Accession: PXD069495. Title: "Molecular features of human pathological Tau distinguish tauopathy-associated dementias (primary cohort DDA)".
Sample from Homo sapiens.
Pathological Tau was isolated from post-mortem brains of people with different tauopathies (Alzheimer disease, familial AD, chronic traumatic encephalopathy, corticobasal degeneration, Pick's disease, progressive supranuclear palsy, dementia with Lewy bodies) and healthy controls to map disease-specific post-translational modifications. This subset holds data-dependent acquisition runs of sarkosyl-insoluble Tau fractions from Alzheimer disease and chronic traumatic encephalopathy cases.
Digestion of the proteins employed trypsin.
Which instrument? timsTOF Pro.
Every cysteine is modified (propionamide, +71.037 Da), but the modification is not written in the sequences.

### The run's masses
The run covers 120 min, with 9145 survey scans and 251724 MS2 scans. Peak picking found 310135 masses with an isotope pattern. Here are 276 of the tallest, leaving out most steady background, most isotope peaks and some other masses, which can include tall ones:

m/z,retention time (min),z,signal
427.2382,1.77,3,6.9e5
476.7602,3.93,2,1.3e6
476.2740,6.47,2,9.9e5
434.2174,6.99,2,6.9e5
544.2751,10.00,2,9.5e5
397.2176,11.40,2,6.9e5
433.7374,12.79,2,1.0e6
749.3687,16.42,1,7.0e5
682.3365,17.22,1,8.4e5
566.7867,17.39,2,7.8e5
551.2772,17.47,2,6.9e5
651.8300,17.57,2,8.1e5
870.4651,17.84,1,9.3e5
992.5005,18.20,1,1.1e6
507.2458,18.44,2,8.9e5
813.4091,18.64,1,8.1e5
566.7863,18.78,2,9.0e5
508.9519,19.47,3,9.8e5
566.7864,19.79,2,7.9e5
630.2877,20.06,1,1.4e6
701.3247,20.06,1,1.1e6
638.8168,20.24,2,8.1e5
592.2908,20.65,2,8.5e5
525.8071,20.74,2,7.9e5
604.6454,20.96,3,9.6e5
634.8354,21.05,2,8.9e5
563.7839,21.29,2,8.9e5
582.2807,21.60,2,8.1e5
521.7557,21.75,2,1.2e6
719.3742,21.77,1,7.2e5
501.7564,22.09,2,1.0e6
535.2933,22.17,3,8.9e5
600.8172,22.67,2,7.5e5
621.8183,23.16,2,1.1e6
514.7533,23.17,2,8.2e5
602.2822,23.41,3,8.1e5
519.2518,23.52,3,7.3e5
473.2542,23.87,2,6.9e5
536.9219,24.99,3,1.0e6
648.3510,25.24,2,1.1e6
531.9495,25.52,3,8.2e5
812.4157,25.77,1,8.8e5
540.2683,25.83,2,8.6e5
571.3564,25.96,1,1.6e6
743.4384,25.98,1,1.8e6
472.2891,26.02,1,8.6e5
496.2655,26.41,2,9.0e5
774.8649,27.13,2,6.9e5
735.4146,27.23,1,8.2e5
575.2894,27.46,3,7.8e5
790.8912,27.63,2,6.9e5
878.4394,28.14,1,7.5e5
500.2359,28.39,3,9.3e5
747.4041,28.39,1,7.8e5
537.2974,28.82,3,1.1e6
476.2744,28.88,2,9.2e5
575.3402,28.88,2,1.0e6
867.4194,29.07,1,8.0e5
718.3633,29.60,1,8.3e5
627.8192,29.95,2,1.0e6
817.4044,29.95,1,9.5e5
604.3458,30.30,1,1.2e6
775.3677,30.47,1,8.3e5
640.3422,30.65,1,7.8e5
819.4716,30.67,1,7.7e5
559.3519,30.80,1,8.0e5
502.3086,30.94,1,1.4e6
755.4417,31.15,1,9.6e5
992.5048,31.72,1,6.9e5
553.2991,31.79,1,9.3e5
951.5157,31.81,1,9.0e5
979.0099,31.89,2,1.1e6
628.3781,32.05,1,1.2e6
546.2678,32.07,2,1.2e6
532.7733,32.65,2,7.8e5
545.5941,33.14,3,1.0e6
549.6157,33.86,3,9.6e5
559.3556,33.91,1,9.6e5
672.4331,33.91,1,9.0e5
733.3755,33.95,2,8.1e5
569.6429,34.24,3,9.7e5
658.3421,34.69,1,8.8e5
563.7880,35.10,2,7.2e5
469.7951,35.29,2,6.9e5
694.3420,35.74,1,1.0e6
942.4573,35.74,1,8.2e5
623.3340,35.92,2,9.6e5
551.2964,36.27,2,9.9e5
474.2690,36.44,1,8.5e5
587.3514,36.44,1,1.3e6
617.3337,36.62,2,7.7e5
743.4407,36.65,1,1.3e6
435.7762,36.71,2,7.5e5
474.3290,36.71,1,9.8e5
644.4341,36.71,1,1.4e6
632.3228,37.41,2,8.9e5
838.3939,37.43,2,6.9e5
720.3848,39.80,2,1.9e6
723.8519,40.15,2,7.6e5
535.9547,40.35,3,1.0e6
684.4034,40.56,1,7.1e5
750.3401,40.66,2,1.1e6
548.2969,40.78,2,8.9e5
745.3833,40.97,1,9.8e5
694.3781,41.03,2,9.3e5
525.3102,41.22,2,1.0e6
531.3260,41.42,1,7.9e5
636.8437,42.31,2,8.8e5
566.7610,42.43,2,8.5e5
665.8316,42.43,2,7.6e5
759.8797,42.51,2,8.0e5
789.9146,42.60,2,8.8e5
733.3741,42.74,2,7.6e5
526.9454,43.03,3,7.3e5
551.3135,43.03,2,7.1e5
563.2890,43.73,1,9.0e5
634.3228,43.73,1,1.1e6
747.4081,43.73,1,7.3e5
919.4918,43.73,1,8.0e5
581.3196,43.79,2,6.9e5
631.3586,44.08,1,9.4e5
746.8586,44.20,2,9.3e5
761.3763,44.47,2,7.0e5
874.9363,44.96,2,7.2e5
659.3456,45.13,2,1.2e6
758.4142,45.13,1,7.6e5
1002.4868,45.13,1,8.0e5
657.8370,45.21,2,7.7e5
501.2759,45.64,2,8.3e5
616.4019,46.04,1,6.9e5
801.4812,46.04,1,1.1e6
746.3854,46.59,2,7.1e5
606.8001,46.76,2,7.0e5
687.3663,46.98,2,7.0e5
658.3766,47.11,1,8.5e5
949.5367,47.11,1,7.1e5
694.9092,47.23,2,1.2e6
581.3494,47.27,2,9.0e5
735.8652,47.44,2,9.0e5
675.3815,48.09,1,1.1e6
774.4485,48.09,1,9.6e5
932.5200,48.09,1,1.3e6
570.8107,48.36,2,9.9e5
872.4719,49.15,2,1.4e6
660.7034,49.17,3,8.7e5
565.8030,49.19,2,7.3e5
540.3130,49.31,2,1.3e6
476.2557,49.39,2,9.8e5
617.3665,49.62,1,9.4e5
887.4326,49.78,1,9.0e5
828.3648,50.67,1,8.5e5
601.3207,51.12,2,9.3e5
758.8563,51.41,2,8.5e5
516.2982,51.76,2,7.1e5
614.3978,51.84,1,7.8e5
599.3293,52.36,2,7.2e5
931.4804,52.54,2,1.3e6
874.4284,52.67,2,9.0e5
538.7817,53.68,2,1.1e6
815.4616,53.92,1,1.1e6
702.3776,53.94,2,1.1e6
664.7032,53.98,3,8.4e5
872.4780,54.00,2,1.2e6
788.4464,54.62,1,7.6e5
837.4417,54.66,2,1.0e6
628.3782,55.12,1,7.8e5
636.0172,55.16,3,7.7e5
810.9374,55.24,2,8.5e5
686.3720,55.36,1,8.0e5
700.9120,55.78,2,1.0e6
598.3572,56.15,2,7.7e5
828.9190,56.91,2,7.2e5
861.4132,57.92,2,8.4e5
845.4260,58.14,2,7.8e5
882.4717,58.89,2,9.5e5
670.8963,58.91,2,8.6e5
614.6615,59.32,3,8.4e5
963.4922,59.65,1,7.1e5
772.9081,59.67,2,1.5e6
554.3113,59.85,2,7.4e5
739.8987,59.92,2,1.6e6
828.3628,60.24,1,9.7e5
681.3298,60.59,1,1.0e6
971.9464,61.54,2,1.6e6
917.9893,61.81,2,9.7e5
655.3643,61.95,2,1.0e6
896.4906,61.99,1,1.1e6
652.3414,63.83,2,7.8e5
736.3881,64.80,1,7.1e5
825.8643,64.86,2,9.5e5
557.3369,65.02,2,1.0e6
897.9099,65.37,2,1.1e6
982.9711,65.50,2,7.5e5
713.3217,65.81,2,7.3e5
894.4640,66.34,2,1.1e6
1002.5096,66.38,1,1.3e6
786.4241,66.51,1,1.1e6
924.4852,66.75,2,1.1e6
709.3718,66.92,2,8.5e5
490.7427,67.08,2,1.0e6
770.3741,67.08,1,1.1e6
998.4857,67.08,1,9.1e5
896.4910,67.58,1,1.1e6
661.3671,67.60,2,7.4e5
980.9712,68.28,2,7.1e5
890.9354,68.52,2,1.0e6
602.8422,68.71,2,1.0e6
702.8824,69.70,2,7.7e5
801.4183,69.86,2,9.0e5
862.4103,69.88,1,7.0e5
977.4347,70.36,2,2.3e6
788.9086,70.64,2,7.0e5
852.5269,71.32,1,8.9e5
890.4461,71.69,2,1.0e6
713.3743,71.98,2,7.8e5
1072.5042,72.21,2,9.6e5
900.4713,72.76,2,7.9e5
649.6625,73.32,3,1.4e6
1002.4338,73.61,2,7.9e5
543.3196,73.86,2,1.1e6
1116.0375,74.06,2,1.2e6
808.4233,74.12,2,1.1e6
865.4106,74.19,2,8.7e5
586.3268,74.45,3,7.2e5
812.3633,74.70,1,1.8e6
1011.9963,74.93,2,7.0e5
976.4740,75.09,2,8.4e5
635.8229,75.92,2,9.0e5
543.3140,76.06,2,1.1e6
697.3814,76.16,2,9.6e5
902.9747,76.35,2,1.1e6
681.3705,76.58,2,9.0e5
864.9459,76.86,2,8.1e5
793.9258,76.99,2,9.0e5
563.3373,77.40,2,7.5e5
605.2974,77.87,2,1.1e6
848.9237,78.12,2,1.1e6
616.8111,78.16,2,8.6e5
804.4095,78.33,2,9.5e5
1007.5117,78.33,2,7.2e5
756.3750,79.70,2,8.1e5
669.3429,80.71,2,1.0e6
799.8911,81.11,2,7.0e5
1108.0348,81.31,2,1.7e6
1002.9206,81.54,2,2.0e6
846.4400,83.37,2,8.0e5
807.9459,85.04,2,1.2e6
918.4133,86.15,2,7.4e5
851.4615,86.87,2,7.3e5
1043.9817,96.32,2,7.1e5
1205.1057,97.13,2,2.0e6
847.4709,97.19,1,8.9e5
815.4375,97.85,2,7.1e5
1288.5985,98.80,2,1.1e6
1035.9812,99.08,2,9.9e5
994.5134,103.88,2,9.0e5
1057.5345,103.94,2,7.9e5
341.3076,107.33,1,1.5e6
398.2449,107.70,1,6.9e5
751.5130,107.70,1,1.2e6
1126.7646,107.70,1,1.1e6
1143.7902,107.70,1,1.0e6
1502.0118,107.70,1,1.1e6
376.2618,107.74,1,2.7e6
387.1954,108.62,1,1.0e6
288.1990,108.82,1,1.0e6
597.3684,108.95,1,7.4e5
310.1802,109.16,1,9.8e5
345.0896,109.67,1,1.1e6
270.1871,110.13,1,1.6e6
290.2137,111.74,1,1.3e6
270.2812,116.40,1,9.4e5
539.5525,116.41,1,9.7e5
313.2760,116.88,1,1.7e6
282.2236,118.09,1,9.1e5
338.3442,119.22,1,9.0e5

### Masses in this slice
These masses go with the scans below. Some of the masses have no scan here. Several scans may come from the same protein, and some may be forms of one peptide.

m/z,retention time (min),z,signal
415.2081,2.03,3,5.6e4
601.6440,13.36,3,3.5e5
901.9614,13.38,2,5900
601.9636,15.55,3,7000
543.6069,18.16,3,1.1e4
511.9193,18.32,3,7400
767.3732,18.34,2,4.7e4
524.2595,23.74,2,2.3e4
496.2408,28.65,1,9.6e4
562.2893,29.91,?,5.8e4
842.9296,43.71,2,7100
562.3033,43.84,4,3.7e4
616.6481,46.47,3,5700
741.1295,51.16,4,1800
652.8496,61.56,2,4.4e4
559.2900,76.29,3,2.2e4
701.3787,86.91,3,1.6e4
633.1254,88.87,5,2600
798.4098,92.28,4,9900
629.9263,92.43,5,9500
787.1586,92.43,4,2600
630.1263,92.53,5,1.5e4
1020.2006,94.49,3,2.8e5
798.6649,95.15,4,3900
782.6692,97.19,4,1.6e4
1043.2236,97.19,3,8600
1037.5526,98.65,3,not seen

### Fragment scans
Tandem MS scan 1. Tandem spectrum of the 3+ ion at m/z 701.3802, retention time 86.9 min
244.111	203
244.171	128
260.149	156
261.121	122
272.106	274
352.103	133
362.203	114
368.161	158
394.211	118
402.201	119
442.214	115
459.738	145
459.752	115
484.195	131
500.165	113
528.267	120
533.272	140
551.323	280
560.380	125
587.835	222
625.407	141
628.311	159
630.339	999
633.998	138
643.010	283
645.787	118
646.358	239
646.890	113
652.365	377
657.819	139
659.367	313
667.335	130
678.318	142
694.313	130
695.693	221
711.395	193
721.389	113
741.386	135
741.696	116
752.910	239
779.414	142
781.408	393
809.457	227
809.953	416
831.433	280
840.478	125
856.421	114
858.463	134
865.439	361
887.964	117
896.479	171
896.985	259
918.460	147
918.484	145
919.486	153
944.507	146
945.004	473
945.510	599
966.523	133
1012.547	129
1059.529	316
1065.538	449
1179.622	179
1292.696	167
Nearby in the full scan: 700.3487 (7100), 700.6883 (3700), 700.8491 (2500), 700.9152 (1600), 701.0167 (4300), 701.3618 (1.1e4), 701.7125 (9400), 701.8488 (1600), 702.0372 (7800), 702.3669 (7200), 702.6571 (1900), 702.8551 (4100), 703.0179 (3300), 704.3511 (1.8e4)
Fragment matches:
- 551.323: y4
- 652.365: y5
- 781.408: y6
- 918.460: y7
- 459.738: y7 2+
- 1065.538: y8
- 533.272: y8 2+
- 646.358: y10 2+
- 752.910: y13 2+
- 809.457: y14 2+
- 896.479: y15 2+
- 945.004: y16 2+
- 630.339: y16 3+
- 887.964: y15-NH3 2+
- 695.693: prec-NH3 3+
- 442.214: internal PCIG
- 809.953: y14 2+ M+1
- 896.985: y15 2+ M+1
- 945.510: y16 2+ M+1
What it could be:
#1 VNPCIGGVILFHETLYQK	high

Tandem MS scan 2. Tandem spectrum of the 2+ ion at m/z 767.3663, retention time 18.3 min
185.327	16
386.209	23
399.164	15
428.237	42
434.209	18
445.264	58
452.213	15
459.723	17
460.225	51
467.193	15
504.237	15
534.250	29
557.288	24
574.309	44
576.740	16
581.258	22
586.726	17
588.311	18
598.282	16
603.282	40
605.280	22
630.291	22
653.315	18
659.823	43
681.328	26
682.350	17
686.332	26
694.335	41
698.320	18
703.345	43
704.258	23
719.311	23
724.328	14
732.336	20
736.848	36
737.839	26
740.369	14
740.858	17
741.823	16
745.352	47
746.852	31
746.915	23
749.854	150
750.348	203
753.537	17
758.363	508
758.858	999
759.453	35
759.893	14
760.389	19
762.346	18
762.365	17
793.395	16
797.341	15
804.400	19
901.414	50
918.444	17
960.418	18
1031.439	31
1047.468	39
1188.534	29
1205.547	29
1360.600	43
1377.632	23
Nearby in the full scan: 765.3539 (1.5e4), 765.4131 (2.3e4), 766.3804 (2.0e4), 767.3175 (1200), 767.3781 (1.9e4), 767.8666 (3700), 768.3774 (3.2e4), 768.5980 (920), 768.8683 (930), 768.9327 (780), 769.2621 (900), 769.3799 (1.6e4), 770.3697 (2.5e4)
Fragment matches:
- 445.264: y3
- 574.309: y4
- 703.345: y5
- 804.400: y6
- 918.444: y7
- 459.723: y7 2+
- 1047.468: y8
- 1205.547: y10
- 603.282: y10 2+
- 659.823: y11 2+
- 386.209: b4
- 960.418: b9
- 428.237: y3-NH3
- 557.288: y4-NH3
- 686.332: y5-NH3
- 901.414: y7-NH3
- 1188.534: y10-NH3
- 694.335: y12-H2O 2+
- 598.282: b6-H2O
- 758.363: prec-H2O 2+
- 758.858: prec-NH3 2+
What it could be:
#1 QSIGTENTEENRR	high

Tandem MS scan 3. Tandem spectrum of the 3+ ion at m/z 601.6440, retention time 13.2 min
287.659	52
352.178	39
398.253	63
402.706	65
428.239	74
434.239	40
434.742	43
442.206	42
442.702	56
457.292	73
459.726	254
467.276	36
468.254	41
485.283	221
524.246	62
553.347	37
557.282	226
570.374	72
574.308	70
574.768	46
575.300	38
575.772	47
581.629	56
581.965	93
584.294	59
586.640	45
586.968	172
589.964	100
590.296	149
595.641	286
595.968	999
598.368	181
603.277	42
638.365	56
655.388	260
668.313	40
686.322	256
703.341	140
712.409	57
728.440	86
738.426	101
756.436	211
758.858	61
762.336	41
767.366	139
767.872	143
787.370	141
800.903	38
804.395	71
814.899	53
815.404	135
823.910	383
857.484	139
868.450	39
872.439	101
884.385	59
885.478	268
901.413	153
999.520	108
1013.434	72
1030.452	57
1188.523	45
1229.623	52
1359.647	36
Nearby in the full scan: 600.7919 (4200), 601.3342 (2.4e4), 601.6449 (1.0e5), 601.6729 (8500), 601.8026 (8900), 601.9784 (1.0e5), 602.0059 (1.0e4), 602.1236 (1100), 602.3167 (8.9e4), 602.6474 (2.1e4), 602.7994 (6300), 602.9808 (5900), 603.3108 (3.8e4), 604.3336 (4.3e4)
Compared with scan 2, this peptide measures about 269.19 Da heavier. Recurring here: scan 2's y4, y5, y6, y7 2+ and y10 2+. Moved by the same mass: that scan's b4 to 655.388 (b6 here), b9 to 1229.623 (b11 here).
Fragment matches:
- 574.308: y4
- 287.659: y4 2+
- 703.341: y5
- 352.178: y5 2+
- 804.395: y6
- 402.706: y6 2+
- 459.726: y7 2+
- 524.246: y8 2+
- 574.768: y9 2+
- 603.277: y10 2+
- 767.366: y13 2+
- 823.910: y14 2+
- 398.253: b3
- 485.283: b4
- 598.368: b5
- 655.388: b6
- 756.436: b7
- 885.478: b8
- 999.520: b9
- 1229.623: b11
- 814.899: b14 2+
- 428.239: y3-NH3
- 557.282: y4-NH3
- 686.322: y5-NH3
- 787.370: y6-NH3
- 901.413: y7-NH3
- 1030.452: y8-NH3
- 1188.523: y10-NH3
- 758.858: y13-NH3 2+
- 815.404: y14-NH3 2+
- 467.276: b4-H2O
- 468.254: b4-NH3
- 638.365: b6-NH3
- 738.426: b7-H2O
- 868.450: b8-NH3
- 434.239: b8-H2O 2+
- 457.292: a4
- 570.374: a5
- 728.440: a7
- 857.484: a8
- 595.641: prec-H2O 3+
- 595.968: prec-NH3 3+
- 434.742: b8-H2O 2+ M+1
- 767.872: y13 2+ M+1
What it could be:
#1 RLQSIGTENTEENRR	high

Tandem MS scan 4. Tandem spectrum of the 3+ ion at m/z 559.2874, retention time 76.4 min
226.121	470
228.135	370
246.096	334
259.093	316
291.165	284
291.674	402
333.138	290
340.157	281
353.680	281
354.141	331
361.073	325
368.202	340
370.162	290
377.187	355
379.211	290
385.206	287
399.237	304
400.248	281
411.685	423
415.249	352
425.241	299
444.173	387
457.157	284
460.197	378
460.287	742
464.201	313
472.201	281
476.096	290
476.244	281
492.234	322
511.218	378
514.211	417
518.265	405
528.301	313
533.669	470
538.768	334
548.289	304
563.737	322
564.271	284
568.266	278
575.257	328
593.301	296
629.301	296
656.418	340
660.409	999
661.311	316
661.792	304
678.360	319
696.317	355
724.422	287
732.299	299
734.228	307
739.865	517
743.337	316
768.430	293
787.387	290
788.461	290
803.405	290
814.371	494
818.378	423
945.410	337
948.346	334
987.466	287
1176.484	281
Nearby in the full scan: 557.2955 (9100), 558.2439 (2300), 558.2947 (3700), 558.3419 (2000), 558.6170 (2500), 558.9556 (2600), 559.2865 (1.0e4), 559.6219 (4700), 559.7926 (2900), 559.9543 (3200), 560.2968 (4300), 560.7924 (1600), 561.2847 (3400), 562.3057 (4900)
Fragment matches:
- 460.287: y4
- 660.409: y6
- 743.337: b6
- 814.371: b7
- 945.410: b8
- 464.201: b8-H2O 2+
What it could be:
#1 FSHEEIAMATVTALR	fairly high

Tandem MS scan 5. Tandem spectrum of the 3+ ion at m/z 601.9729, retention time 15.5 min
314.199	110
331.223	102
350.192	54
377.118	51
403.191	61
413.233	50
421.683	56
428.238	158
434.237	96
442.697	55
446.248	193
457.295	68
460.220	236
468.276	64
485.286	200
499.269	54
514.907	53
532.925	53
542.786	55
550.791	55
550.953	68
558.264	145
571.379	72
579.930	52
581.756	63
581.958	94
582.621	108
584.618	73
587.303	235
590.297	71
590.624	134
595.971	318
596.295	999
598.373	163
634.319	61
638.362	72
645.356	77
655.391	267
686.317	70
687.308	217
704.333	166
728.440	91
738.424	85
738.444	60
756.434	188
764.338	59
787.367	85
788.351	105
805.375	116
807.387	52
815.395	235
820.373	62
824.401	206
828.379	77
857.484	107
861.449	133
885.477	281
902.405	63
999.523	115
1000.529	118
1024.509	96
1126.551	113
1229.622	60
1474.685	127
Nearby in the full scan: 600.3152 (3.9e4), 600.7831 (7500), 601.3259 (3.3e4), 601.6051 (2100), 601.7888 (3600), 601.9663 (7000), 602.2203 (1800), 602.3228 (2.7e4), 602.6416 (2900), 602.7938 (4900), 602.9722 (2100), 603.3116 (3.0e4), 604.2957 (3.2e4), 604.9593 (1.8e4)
Compared with scan 3, the neutral mass is about 0.99 Da heavier. The peaks in common include scan 3's b4, b5, b6, b7, b8, b9 and b11. Shifted by that mass, divided by the ion's charge: that scan's b14 2+ to 815.395, y5 to 704.333, y6 to 805.375, y6 2+ to 403.191, y7 2+ to 460.220.
Fragment matches:
- 331.223: y2
- 446.248: y3
- 704.333: y5
- 805.375: y6
- 403.191: y6 2+
- 460.220: y7 2+
- 824.401: y14 2+
- 485.286: b4
- 598.373: b5
- 655.391: b6
- 756.434: b7
- 885.477: b8
- 999.523: b9
- 550.791: b10 2+
- 1229.622: b11
- 815.395: b14 2+
- 314.199: y2-NH3
- 428.238: y3-H2O
- 558.264: y4-NH3
- 686.317: y5-H2O
- 687.308: y5-NH3
- 787.367: y6-H2O
- 788.351: y6-NH3
- 902.405: y7-NH3
- 638.362: b6-NH3
- 738.424: b7-H2O
- 434.237: b8-H2O 2+
- 728.440: a7
- 857.484: a8
- 595.971: prec-H2O 3+
- 596.295: prec-NH3 3+
- 1000.529: b9 M+1
What it could be:
#1 RLQSIGTENTEEN[Deamidated]RR	fairly high

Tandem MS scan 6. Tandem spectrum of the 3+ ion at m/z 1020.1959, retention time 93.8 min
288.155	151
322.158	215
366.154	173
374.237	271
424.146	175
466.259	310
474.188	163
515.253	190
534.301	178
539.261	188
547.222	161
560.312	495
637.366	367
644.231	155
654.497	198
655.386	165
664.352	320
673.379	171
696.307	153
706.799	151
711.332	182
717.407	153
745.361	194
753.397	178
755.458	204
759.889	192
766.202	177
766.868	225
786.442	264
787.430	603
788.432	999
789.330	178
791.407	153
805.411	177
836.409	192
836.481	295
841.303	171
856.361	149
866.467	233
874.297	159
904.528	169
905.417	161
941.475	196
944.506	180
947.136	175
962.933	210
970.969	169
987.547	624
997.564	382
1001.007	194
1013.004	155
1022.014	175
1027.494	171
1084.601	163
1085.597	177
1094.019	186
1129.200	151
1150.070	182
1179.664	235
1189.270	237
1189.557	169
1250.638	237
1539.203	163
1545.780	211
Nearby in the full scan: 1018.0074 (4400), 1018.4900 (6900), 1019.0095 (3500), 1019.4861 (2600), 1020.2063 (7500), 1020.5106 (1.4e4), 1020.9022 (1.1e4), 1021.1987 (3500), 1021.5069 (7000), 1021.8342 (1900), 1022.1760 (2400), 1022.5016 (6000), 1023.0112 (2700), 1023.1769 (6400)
Fragment matches:
- 374.237: y3
- 560.312: y5
- 673.379: y6
- 787.430: y7
- 987.547: y9
- 766.868: y14 2+
- 466.259: b5
- 836.481: b9
- 1084.601: b11
- 1179.664: b12-H2O
- 1085.597: b11 M+1
What it could be:
#1 TVPPAVTGITFLSGGQSEEEASINLN[Deamidated]AINK	low
#2 TVPPAVTGITFLSGGQSEEEASINLNAIN[Deamidated]K	very low
#3 TVPPAVTGITFLSGGQSEEEASIN[Deamidated]LNAINK	very low
The peaks do not settle the modification site.

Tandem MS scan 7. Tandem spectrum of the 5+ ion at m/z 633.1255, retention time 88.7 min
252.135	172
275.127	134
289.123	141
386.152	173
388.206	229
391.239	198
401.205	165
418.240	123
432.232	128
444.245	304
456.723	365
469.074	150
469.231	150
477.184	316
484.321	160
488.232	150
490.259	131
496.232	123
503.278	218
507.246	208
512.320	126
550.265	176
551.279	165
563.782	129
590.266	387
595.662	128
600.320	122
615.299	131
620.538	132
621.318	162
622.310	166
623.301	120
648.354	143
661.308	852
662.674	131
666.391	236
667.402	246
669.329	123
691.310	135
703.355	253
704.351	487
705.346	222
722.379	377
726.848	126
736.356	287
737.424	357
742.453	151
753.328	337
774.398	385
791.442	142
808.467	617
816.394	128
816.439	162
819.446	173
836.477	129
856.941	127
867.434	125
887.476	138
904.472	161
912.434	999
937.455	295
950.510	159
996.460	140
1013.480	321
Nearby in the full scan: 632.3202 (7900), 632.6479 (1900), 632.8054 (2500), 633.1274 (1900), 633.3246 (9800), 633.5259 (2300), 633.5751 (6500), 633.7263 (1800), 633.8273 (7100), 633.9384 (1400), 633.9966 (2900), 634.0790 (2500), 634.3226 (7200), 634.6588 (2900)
Fragment matches:
- 550.265: y4
- 912.434: y8
- 456.723: y8 2+
- 1013.480: y9
- 507.246: y9 2+
- 661.308: b6
- 774.398: b7
- 937.455: b8
- 469.231: b8 2+
- 669.329: b12 2+
- 996.460: y9-NH3
- 726.848: y13-H2O 2+
- 904.472: y16-NH3 2+
- 401.205: internal LEGT
- 477.184: internal SDHH
What it could be:
#1 ALSDHHIYLEGTLLKPNM[Oxidation]VTPGHACTQK	fairly high

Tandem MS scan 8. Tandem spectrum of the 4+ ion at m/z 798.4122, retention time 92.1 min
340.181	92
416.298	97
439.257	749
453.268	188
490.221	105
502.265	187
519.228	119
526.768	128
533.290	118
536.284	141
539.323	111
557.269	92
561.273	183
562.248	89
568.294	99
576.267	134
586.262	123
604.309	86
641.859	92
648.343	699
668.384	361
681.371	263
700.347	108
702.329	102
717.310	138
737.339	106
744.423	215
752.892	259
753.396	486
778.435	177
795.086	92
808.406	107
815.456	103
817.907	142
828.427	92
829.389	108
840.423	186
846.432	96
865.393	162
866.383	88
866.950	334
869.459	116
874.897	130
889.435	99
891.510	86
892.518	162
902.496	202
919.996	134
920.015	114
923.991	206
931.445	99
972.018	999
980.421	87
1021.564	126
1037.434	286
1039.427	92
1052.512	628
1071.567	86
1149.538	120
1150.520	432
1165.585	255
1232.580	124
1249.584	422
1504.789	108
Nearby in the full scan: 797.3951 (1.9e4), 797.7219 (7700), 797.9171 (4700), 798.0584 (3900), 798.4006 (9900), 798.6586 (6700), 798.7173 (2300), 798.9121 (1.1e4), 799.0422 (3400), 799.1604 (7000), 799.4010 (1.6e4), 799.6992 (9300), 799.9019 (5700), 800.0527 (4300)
Fragment matches:
- 416.298: y3
- 668.384: y5
- 840.423: y7
- 1052.512: y9
- 526.768: y9 2+
- 1165.585: y10
- 1504.789: y13
- 752.892: y13 2+
- 502.265: y13 3+
- 866.950: y15 2+
- 972.018: y17 2+
- 648.343: y17 3+
- 1021.564: y18 2+
- 681.371: y18 3+
- 737.339: b6
- 865.393: b7
- 1149.538: b10
- 808.406: y14-H2O 2+
- 439.257: internal PIVE
What it could be:
#1 YASICQQNGIVPIVEPEILPDGDHDLKR	fairly high

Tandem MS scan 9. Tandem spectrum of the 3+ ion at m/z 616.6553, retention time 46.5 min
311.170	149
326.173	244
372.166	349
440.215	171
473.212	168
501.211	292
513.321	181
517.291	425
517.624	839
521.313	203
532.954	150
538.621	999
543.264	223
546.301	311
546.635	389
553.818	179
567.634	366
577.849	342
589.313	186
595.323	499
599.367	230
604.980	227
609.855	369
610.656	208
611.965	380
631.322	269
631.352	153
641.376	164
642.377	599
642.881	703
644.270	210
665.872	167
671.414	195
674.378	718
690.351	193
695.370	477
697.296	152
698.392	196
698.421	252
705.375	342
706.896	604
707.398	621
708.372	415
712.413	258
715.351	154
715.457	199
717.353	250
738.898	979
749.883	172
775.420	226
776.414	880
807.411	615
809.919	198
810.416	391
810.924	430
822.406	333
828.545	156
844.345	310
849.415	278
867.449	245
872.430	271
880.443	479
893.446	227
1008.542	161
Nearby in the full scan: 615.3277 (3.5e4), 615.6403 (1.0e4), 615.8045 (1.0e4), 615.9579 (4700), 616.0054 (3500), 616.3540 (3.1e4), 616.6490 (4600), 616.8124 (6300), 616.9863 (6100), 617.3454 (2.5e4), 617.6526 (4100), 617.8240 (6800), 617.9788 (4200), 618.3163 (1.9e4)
Fragment matches:
- 715.457: y6
- 609.855: y11 2+
- 674.378: y12 2+
- 738.898: y13 2+
- 538.621: y14 3+
- 567.634: y15 3+
- 372.166: b3
- 501.211: b4
- 599.367: y5-NH3
- 698.421: y6-NH3
- 642.377: y12-CH4SO 2+
- 665.872: y12-NH3 2+
- 706.896: y13-CH4SO 2+
- 473.212: a4
- 595.323: prec-CH4SO 3+
- 610.656: prec-H2O 3+
- 642.881: y12-CH4SO 2+ M+1
- 707.398: y13-CH4SO 2+ M+1
What it could be:
#1 FSHEEIAM[Oxidation]ATVTALRR	fairly high

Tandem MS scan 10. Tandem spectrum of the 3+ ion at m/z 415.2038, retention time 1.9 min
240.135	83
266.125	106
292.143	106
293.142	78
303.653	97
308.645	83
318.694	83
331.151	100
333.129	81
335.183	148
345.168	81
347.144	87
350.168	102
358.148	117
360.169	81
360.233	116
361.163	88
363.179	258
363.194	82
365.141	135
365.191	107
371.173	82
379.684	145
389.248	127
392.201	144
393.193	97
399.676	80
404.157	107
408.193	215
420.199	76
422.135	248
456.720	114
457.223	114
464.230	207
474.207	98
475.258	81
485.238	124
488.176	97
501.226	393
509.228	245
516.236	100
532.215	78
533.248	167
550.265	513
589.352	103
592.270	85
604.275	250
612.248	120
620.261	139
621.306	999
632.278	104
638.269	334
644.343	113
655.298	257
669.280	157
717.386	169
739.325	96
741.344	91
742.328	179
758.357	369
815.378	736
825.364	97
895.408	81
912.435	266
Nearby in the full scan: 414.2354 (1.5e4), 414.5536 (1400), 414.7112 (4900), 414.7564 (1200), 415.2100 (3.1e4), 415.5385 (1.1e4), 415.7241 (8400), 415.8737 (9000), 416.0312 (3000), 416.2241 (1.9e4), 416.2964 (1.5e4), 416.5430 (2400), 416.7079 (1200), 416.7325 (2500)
Compared with scan 7, this peptide measures about 1918.00 Da lighter. Shared peaks include scan 7's y4, y8 and y8 2+.
Fragment matches:
- 550.265: y4
- 621.306: y5
- 758.357: y6
- 379.684: y6 2+
- 815.378: y7
- 408.193: y7 2+
- 912.435: y8
- 456.720: y8 2+
- 604.275: y5-NH3
- 741.344: y6-NH3
- 371.173: y6-NH3 2+
- 399.676: y7-NH3 2+
- 895.408: y8-NH3
- 266.125: internal GHA
- 363.179: internal PGHA
- 404.157: internal CTQ
- 638.269: internal PGHACT
- 457.223: y8 2+ M+1
What it could be:
#1 MVTPGHACTQK	high

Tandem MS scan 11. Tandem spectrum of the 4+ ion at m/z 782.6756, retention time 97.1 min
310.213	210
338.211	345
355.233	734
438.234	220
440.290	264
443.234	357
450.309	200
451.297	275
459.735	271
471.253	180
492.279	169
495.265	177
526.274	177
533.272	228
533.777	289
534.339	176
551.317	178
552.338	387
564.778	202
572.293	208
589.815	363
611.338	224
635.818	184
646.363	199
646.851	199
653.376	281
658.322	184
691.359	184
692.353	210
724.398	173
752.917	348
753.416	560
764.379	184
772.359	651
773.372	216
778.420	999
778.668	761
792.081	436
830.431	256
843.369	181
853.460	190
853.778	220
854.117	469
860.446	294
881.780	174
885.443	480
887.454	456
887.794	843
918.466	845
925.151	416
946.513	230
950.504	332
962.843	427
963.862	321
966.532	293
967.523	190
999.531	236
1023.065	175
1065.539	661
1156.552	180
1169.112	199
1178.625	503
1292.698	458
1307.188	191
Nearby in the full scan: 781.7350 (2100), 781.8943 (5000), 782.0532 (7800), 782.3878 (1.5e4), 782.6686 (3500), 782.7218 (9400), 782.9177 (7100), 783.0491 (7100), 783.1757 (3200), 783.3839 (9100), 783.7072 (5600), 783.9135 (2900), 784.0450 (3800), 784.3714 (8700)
Relative to scan 1, the neutral mass is about 1025.55 Da heavier. Recurring here: that scan's y4, y7, y7 2+, y8, y8 2+, y10 2+ and y13 2+.
Fragment matches:
- 438.234: y3
- 551.317: y4
- 918.466: y7
- 459.735: y7 2+
- 1065.539: y8
- 533.272: y8 2+
- 1178.625: y9
- 589.815: y9 2+
- 646.363: y10 2+
- 724.398: y12 2+
- 752.917: y13 2+
- 753.416: y19 3+
- 853.778: y22 3+
- 887.454: y23 3+
- 925.151: y24 3+
- 962.843: y25 3+
- 355.233: b3
- 764.379: y6-NH3
- 338.211: b3-NH3
- 450.309: b4-H2O
- 451.297: b4-NH3
- 552.338: b5-NH3
- 611.338: b11-H2O 2+
- 860.446: b16-H2O 2+
- 966.532: b18-H2O 2+
- 1023.065: b19-H2O 2+
- 778.420: prec-NH3 4+
- 533.777: y8 2+ M+1
- 778.668: prec-NH3 4+ M+1
- 854.117: y22 3+ M+1
- 887.794: y23 3+ M+1
What it could be:
#1 QLLLTADDRVNPCIGGVILFHETLYQK	high

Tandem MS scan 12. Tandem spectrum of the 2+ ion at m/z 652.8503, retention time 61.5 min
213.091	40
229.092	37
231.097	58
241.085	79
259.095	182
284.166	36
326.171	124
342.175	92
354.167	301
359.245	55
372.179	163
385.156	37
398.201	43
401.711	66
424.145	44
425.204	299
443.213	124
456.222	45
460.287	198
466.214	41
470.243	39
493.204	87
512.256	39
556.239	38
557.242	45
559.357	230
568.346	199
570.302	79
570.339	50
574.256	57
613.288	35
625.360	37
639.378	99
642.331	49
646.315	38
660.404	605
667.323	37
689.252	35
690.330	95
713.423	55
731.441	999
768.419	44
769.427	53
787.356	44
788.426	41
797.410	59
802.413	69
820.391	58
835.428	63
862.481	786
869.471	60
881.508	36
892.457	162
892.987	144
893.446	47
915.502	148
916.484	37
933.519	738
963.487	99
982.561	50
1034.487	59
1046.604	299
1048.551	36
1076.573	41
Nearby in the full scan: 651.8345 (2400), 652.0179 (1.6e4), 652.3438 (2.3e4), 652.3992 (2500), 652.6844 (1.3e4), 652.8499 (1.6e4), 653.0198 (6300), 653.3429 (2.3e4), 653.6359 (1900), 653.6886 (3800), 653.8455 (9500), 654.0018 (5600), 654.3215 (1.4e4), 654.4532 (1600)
Relative to scan 4, the neutral mass is about 371.15 Da lighter. The peaks in common include scan 4's y4 and y6. Shifted by that mass: that scan's b6 to 372.179 (b3 here), b7 to 443.213 (b4 here), b8 to 574.256 (b5 here).
Fragment matches:
- 359.245: y3
- 460.287: y4
- 559.357: y5
- 660.404: y6
- 731.441: y7
- 862.481: y8
- 933.519: y9
- 1046.604: y10
- 259.095: b2
- 372.179: b3
- 443.213: b4
- 574.256: b5
- 713.423: y7-H2O
- 915.502: y9-H2O
- 916.484: y9-NH3
- 241.085: b2-H2O
- 354.167: b3-H2O
- 425.204: b4-H2O
- 556.239: b5-H2O
- 231.097: a2
What it could be:
#1 EEIAMATVTALR	high

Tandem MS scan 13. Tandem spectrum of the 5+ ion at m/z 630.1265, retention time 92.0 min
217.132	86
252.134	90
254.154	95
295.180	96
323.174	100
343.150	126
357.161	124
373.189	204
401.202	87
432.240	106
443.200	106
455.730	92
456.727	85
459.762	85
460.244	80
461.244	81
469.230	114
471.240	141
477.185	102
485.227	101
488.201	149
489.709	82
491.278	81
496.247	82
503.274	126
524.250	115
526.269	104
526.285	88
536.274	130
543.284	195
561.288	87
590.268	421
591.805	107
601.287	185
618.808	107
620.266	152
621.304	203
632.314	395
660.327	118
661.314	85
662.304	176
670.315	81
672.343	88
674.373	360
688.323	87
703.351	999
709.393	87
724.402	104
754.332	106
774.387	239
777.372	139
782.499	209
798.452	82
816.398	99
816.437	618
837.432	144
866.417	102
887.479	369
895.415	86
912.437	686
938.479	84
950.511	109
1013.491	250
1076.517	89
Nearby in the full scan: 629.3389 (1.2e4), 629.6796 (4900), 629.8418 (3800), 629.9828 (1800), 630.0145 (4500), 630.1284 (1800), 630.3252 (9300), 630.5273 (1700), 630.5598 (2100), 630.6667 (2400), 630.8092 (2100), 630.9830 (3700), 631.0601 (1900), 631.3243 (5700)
Fragment matches:
- 621.304: y5
- 912.437: y8
- 456.727: y8 2+
- 1013.491: y9
- 524.250: b5
- 661.314: b6
- 774.387: b7
- 469.230: b8 2+
- 618.808: b11 2+
- 895.415: y8-NH3
- 670.315: y12-H2O 2+
- 254.154: b3-H2O
- 660.327: b12-H2O 2+
- 471.240: internal KPNM
- 477.185: internal SDHH
What it could be:
#1 ALSDHHIYLEGTLLKPNMVTPGHACTQK as its M+1 isotope	medium
#2 ALSDHHIYLEGTLLKPN[Deamidated]MVTPGHACTQK	very low
The extra dalton could be deamidation or an isotope peak.

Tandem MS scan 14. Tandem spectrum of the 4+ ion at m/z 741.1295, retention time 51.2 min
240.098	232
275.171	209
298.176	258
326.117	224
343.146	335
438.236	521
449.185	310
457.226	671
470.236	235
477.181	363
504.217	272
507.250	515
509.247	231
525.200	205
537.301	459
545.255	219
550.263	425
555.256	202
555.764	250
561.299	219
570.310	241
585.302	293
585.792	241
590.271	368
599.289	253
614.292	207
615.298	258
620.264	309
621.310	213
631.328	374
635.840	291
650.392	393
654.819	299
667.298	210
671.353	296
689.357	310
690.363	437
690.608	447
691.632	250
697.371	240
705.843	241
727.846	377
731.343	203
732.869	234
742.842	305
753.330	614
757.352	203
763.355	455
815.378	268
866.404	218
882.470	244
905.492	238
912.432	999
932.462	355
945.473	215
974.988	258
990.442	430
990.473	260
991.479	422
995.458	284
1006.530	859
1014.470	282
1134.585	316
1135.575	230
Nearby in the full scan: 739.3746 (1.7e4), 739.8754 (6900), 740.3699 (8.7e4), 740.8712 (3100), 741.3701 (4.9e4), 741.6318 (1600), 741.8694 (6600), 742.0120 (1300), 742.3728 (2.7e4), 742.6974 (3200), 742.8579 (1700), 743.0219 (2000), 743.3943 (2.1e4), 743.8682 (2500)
Against scan 10, the neutral mass is about 1717.90 Da heavier. The peaks in common include that scan's y4, y5, y7 and y8.
Fragment matches:
- 275.171: y2
- 550.263: y4
- 621.310: y5
- 815.378: y7
- 912.432: y8
- 507.250: y9 2+
- 727.846: y13 2+
- 690.608: y24 4+
- 477.181: b4
- 590.271: b5
- 753.330: b6
- 866.404: b7
- 995.458: b8
- 690.363: b12 2+
- 974.988: b17 2+
- 449.185: a4
- 298.176: internal VTP
- 343.146: internal PNM
What it could be:
#1 SDHHIYLEGTLLKPNMVTPGHACTQK	high

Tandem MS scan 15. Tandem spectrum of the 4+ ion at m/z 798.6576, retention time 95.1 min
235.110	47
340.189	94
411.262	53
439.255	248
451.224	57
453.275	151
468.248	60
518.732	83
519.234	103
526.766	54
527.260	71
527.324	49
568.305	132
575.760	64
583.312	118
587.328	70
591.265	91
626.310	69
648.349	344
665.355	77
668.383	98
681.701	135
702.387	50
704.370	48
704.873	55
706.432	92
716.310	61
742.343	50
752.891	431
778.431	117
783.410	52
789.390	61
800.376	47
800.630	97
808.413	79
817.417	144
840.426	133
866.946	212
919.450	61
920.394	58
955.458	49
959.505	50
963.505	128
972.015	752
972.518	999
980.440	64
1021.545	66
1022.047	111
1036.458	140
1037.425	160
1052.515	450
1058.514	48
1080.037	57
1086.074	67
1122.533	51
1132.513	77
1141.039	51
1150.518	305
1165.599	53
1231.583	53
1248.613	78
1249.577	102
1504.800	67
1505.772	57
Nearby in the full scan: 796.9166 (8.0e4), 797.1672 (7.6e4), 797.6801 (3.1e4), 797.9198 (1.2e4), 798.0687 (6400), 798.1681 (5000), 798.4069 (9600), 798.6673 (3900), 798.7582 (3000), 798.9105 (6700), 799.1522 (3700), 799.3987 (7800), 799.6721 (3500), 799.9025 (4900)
Relative to scan 8, the neutral mass is about 0.98 Da heavier. Shared peaks include scan 8's y9 2+, y10, y13, y13 2+, y15 2+, y17 2+, y17 3+ and y18 2+. Moved by the same mass: scan 8's b10 to 1150.518.
Fragment matches:
- 668.383: y5
- 783.410: y6
- 840.426: y7
- 955.458: y8
- 1052.515: y9
- 526.766: y9 2+
- 1165.599: y10
- 583.312: y10 2+
- 704.370: y12 2+
- 1504.800: y13
- 752.891: y13 2+
- 817.417: y14 2+
- 866.946: y15 2+
- 972.015: y17 2+
- 648.349: y17 3+
- 1021.545: y18 2+
- 235.110: b2
- 1037.425: b9
- 1150.518: b10
- 1249.577: b11
- 808.413: y14-H2O 2+
- 963.505: y17-NH3 2+
- 1505.772: y27-H2O 2+
- 591.265: b5-H2O
- 1132.513: b10-H2O
- 1231.583: b11-H2O
- 340.189: internal PEI
- 439.255: internal PIVE
- 665.355: internal PIVEPE
- 704.873: y12 2+ M+1
- 972.518: y17 2+ M+1
- 1022.047: y18 2+ M+1
What it could be:
#1 YASICQQN[Deamidated]GIVPIVEPEILPDGDHDLKR	fairly high
#2 YASICQQ[Deamidated]NGIVPIVEPEILPDGDHDLKR	very low
#3 YASICQ[Deamidated]QNGIVPIVEPEILPDGDHDLKR	very low
The peaks do not settle the modification site.

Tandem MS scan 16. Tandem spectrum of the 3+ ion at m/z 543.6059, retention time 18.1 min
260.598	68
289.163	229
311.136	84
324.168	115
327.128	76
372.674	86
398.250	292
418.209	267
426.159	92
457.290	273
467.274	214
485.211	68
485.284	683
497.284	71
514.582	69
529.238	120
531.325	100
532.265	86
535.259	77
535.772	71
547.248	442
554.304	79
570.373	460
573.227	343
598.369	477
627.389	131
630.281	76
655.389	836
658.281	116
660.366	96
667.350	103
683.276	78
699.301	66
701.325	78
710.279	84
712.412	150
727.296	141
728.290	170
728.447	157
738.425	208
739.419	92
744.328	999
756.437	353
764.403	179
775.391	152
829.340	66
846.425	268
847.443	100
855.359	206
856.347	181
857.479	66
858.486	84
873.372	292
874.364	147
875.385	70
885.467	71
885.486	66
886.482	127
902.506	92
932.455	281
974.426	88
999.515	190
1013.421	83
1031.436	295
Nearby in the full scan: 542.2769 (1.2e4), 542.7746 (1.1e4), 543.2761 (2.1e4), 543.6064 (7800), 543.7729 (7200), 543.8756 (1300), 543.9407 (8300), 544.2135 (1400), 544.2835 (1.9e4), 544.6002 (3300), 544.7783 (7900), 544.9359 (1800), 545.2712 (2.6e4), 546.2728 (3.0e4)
Against scan 3, this peptide measures about 174.11 Da lighter. Shared peaks include that scan's b3, b4, b5, b6, b7, b8 and b9. Shifted by that mass, divided by the ion's charge: scan 3's y6 to 630.281 (y5 here), y7 2+ to 372.674 (y6 2+ here).
Fragment matches:
- 289.163: y2
- 418.209: y3
- 547.248: y4
- 630.281: y5
- 744.328: y6
- 372.674: y6 2+
- 873.372: y7
- 974.426: y8
- 1031.436: y9
- 398.250: b3
- 485.284: b4
- 598.369: b5
- 655.389: b6
- 756.437: b7
- 885.486: b8
- 999.515: b9
- 529.238: y4-H2O
- 727.296: y6-NH3
- 855.359: y7-H2O
- 856.347: y7-NH3
- 1013.421: y9-H2O
- 467.274: b4-H2O
- 738.425: b7-H2O
- 739.419: b7-NH3
- 457.290: a4
- 570.373: a5
- 728.447: a7
- 327.128: internal ENT[Dehydrated]
What it could be:
#1 RLQSIGTENT[Dehydrated]EENR	fairly high

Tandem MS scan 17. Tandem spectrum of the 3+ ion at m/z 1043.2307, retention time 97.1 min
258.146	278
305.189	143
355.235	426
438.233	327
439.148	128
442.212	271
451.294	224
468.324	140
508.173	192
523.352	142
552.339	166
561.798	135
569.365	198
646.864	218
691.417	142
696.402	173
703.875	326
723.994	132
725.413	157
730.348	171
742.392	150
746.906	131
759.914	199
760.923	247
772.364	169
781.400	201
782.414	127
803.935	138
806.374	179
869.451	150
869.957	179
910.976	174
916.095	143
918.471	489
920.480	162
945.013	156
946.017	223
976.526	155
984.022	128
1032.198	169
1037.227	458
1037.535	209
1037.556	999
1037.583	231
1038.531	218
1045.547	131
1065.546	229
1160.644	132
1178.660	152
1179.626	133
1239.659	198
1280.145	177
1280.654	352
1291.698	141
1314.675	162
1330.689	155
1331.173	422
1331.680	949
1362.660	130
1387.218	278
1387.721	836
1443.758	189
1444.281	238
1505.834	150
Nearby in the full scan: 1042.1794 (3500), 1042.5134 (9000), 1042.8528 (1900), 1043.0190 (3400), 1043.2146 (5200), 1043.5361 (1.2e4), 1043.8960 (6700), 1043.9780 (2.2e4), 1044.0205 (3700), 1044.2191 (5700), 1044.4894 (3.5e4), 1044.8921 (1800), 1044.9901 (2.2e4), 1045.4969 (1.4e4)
The same neutral mass as scan 11, at another charge and at about the same time. Recurring here: scan 11's b3, y3, y7 and y8.
Fragment matches:
- 438.233: y3
- 781.400: y6
- 918.471: y7
- 1065.546: y8
- 1291.698: y10
- 945.013: y16 2+
- 1280.145: y22 2+
- 1330.689: y23 2+
- 1387.218: y24 2+
- 1443.758: y25 2+
- 355.235: b3
- 468.324: b4
- 569.365: b5
- 1239.659: b11
- 869.451: b16 2+
- 258.146: y2-NH3
- 451.294: b4-NH3
- 552.339: b5-NH3
- 1280.654: b23-NH3 2+
- 1037.227: prec-H2O 3+
- 1037.556: prec-NH3 3+
- 442.212: internal PCIG
- 869.957: b16 2+ M+1
- 1387.721: y24 2+ M+1
What it could be:
#1 QLLLTADDRVNPCIGGVILFHETLYQK	fairly high

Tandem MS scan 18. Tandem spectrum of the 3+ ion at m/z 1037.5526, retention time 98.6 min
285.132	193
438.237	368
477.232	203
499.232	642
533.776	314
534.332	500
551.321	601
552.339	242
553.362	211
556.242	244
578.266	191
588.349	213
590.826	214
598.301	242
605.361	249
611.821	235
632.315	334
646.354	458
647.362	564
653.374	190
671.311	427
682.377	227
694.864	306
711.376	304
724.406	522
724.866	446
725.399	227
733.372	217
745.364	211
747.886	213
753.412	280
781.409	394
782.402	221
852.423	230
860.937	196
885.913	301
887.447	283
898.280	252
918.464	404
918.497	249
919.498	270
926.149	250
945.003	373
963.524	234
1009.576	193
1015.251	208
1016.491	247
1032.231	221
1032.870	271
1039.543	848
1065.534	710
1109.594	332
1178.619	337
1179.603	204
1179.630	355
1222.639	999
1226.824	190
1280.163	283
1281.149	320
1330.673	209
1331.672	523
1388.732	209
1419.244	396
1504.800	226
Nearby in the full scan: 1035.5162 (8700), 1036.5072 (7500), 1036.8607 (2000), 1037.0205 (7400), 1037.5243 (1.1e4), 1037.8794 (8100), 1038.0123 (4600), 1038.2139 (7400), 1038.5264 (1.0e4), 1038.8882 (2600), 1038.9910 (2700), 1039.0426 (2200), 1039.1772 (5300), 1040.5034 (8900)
Compared with scan 17, this peptide measures about 17.03 Da lighter. Recurring here: scan 17's y3, y6, y7, y8, y16 2+, y22 2+ and y23 2+. Moved by the same mass, divided by the ion's charge: scan 17's b5 to 552.339, b11 to 1222.639, b16 2+ to 860.937.
Fragment matches:
- 438.237: y3
- 551.321: y4
- 781.409: y6
- 918.464: y7
- 1065.534: y8
- 1178.619: y9
- 646.354: y10 2+
- 724.406: y12 2+
- 1504.800: y13
- 945.003: y16 2+
- 1280.163: y22 2+
- 1330.673: y23 2+
- 552.339: b5
- 1222.639: b11
- 611.821: b11 2+
- 860.937: b16 2+
- 534.332: b5-H2O
- 605.361: b6-H2O
- 852.423: b16-NH3 2+
- 499.232: internal NPCI
- 598.301: internal PCIGGV
- 1179.630: y9 M+1
What it could be:
#1 [Gln->pyro-Glu]-QLLLTADDRVNPCIGGVILFHETLYQK	high

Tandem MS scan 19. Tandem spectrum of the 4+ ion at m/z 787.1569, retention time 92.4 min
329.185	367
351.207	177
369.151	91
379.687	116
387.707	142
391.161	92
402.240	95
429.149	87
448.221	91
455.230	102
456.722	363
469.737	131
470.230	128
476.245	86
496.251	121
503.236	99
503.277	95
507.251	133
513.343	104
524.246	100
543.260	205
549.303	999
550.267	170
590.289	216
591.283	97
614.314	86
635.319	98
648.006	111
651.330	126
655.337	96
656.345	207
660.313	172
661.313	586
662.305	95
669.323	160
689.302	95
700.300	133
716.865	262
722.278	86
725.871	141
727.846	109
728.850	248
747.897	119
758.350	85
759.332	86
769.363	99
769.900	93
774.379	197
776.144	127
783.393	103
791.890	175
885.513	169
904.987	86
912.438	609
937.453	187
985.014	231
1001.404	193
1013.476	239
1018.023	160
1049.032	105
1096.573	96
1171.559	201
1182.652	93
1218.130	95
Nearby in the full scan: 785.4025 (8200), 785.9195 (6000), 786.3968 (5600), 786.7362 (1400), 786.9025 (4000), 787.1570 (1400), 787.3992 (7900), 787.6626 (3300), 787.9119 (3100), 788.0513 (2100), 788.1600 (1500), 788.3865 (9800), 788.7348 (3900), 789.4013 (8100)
Compared with scan 7, this peptide measures about 15.99 Da lighter. The peaks in common include scan 7's b6, b8, b12 2+, y4, y8, y8 2+, y9 and y9 2+.
Fragment matches:
- 550.267: y4
- 758.350: y6
- 379.687: y6 2+
- 912.438: y8
- 456.722: y8 2+
- 1013.476: y9
- 507.251: y9 2+
- 727.846: y13 2+
- 791.890: y14 2+
- 904.987: y16 2+
- 656.345: y18 3+
- 524.246: b5
- 661.313: b6
- 774.379: b7
- 937.453: b8
- 590.289: b10 2+
- 669.323: b12 2+
- 725.871: b13 2+
- 783.393: y14-NH3 2+
- 1096.573: y20-NH3 2+
- 660.313: b12-H2O 2+
- 716.865: b13-H2O 2+
- 496.251: a5
- 503.236: internal DHHI
- 543.260: internal PNMVT
What it could be:
#1 ALSDHHIYLEGTLLKPNMVTPGHACTQK	fairly high

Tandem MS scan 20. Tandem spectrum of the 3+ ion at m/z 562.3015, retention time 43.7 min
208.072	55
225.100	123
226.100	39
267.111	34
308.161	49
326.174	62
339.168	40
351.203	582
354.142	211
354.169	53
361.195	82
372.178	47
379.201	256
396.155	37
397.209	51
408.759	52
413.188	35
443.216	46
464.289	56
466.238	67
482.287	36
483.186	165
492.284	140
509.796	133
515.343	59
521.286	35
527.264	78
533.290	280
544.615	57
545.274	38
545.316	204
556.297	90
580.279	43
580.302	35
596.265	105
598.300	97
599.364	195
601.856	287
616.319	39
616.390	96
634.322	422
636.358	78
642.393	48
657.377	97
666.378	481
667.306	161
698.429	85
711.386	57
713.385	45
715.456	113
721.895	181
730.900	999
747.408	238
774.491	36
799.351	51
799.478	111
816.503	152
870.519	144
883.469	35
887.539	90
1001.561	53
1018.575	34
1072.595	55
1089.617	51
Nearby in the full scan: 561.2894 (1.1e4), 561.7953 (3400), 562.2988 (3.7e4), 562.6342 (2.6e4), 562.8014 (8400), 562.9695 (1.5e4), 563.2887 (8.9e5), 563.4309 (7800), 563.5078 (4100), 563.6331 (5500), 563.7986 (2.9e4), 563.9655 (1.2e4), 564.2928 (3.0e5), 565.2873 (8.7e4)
Fragment matches:
- 515.343: y4
- 616.390: y5
- 715.456: y6
- 816.503: y7
- 408.759: y7 2+
- 887.539: y8
- 1018.575: y9
- 509.796: y9 2+
- 1089.617: y10
- 545.316: y10 2+
- 601.856: y11 2+
- 666.378: y12 2+
- 730.900: y13 2+
- 533.290: y14 3+
- 225.100: b2
- 354.142: b3
- 483.186: b4
- 596.265: b5
- 667.306: b6
- 599.364: y5-NH3
- 698.429: y6-NH3
- 799.478: y7-NH3
- 870.519: y8-NH3
- 1001.561: y9-NH3
- 1072.595: y10-NH3
- 657.377: y12-H2O 2+
- 721.895: y13-H2O 2+
- 556.297: prec-H2O 3+
- 267.111: internal HE
- 354.169: internal EEI-H2O
- 372.178: internal EEI
- 396.155: internal HEE
- 443.216: internal EEIA
What it could be:
#1 SHEEIAMATVTALRR	high

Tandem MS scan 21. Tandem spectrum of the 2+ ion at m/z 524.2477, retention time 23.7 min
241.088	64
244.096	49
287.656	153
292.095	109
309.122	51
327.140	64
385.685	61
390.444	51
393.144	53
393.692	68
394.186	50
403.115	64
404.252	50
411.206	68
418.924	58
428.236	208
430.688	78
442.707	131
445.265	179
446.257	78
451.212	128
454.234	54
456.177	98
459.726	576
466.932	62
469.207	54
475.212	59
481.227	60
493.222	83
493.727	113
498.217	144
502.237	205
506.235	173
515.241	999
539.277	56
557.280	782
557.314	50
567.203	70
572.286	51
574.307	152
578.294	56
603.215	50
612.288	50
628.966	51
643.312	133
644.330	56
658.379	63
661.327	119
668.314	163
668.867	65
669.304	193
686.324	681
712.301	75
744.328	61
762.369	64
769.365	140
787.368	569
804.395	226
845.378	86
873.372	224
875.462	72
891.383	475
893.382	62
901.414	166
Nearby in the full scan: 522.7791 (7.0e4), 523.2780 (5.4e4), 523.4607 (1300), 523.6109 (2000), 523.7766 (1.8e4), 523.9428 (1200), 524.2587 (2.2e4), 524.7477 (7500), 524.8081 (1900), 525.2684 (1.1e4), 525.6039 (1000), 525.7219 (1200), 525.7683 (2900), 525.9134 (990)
Against scan 2, this peptide measures about 486.24 Da lighter. Shared peaks include that scan's y3, y4, y6 and y7 2+.
Fragment matches:
- 445.265: y3
- 574.307: y4
- 287.656: y4 2+
- 804.395: y6
- 459.726: y7 2+
- 244.096: b2
- 603.215: b5
- 873.372: b7
- 428.236: y3-NH3
- 557.280: y4-NH3
- 686.324: y5-NH3
- 787.368: y6-NH3
- 393.692: y6-H2O 2+
- 394.186: y6-NH3 2+
- 901.414: y7-NH3
- 451.212: y7-NH3 2+
- 456.177: b4-H2O
- 845.378: a7
- 515.241: prec-H2O 2+
What it could be:
#1 ENTEENRR	high

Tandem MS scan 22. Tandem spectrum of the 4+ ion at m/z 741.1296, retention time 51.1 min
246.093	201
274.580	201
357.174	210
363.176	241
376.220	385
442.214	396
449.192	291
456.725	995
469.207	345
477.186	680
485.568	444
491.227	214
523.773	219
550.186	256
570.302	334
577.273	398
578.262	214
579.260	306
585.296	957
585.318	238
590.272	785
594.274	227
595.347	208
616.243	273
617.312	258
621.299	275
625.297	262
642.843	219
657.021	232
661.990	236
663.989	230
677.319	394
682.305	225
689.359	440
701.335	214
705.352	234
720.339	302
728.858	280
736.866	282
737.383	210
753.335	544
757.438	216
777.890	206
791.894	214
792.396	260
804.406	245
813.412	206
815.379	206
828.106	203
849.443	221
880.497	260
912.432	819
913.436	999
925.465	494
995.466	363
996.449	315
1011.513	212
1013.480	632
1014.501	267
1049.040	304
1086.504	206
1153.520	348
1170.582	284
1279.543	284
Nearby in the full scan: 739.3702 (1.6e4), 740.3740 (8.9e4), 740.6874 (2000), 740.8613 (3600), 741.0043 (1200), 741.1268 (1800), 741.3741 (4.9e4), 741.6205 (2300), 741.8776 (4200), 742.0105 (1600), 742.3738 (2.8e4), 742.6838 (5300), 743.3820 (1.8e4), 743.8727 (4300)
The same precursor as scan 14 and at about the same time. Shared peaks include that scan's b4, b5, b6, b8, y5, y7 and y8.
Fragment matches:
- 376.220: y3
- 621.299: y5
- 815.379: y7
- 912.432: y8
- 456.725: y8 2+
- 1013.480: y9
- 485.568: y13 3+
- 791.894: y14 2+
- 477.186: b4
- 590.272: b5
- 753.335: b6
- 995.466: b8
- 1153.520: b10
- 577.273: b10 2+
- 925.465: b16 2+
- 617.312: b16 3+
- 996.449: y9-NH3
- 449.192: a4
- 736.866: prec-NH3 4+
- 363.176: internal PGHA
- 442.214: internal PNMV
- 792.396: y14 2+ M+1
What it could be:
#1 SDHHIYLEGTLLKPNMVTPGHACTQK	high

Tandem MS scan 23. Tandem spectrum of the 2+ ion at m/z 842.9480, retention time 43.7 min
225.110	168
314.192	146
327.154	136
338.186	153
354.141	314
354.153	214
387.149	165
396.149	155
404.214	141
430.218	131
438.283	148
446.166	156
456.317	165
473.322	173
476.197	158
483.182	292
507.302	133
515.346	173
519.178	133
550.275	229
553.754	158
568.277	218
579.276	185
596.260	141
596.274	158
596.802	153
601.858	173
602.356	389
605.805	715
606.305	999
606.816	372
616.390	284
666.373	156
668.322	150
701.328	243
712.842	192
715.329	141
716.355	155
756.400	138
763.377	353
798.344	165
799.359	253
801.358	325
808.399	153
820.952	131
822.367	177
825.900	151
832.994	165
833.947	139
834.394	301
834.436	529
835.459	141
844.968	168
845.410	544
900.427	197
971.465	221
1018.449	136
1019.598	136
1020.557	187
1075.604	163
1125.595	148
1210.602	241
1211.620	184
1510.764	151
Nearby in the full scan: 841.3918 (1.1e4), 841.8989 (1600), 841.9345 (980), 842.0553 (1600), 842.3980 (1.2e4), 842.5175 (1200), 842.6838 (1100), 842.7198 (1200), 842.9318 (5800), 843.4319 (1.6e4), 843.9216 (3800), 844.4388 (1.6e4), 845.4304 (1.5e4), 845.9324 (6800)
The same neutral mass as scan 20, at another charge and at about the same time. The peaks in common include that scan's b3, b4, b5, y4, y5, y11 2+ and y12 2+.
Fragment matches:
- 515.346: y4
- 616.390: y5
- 601.858: y11 2+
- 666.373: y12 2+
- 354.141: b3
- 483.182: b4
- 596.274: b5
- 798.344: b7
- 1510.764: b14
- 314.192: y2-NH3
- 833.947: prec-H2O 2+
- 834.436: prec-NH3 2+
What it could be:
#1 SHEEIAMATVTALRR	high

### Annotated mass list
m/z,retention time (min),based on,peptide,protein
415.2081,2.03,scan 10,MVTPGHACTQK,ALDOA
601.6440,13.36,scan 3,RLQSIGTENTEENRR,ALDOA
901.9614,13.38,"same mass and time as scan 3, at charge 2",RLQSIGTENTEENRR,ALDOA
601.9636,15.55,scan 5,RLQSIGTENTEEN[Deamidated]RR,ALDOA
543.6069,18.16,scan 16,RLQSIGTENT[Dehydrated]EENR,ALDOA
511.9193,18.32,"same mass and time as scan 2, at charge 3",QSIGTENTEENRR,ALDOA
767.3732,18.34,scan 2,QSIGTENTEENRR,ALDOA
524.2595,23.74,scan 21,ENTEENRR,ALDOA (or a close relative)
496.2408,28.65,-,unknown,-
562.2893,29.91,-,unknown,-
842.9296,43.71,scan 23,SHEEIAMATVTALRR,ALDOA
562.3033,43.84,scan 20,SHEEIAMATVTALRR,ALDOA
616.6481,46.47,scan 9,FSHEEIAM[Oxidation]ATVTALRR,ALDOA
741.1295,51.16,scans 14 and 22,SDHHIYLEGTLLKPNMVTPGHACTQK,ALDOA
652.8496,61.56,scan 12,EEIAMATVTALR,ALDOA (or a close relative)
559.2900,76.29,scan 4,FSHEEIAMATVTALR,ALDOA
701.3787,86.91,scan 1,VNPCIGGVILFHETLYQK,ALDOA
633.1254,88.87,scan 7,ALSDHHIYLEGTLLKPNM[Oxidation]VTPGHACTQK,ALDOA
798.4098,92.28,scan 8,YASICQQNGIVPIVEPEILPDGDHDLKR,ALDOA (or a close relative)
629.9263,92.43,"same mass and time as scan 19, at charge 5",ALSDHHIYLEGTLLKPNMVTPGHACTQK,ALDOA
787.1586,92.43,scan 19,ALSDHHIYLEGTLLKPNMVTPGHACTQK,ALDOA
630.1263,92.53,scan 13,ALSDHHIYLEGTLLKPNMVTPGHACTQK as its M+1 isotope (uncertain),ALDOA
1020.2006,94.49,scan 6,TVPPAVTGITFLSGGQSEEEASINLN[Deamidated]AINK (only a guess),"ALDOA, if the peptide is right"
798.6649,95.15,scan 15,YASICQQN[Deamidated]GIVPIVEPEILPDGDHDLKR (site uncertain),ALDOA (or a close relative)
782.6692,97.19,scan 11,QLLLTADDRVNPCIGGVILFHETLYQK,ALDOA
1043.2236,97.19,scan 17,QLLLTADDRVNPCIGGVILFHETLYQK,ALDOA
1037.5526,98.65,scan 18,[Gln->pyro-Glu]-QLLLTADDRVNPCIGGVILFHETLYQK,ALDOA

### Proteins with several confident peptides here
- Scans 1, 2, 3, 4, 5, 7, 8, 9, 10, 11, 12, 13, 14, 15, 16, 17, 18, 19, 20, 21, 22 and 23: 14 peptides of Fructose-bisphosphate aldolase A (ALDOA, P04075). These scans cover residues 43-57, 61-87, 174-201 and 216-259 of its 364 residues. 3 of the peptides could also come from a close relative. Scan 6 may belong here too.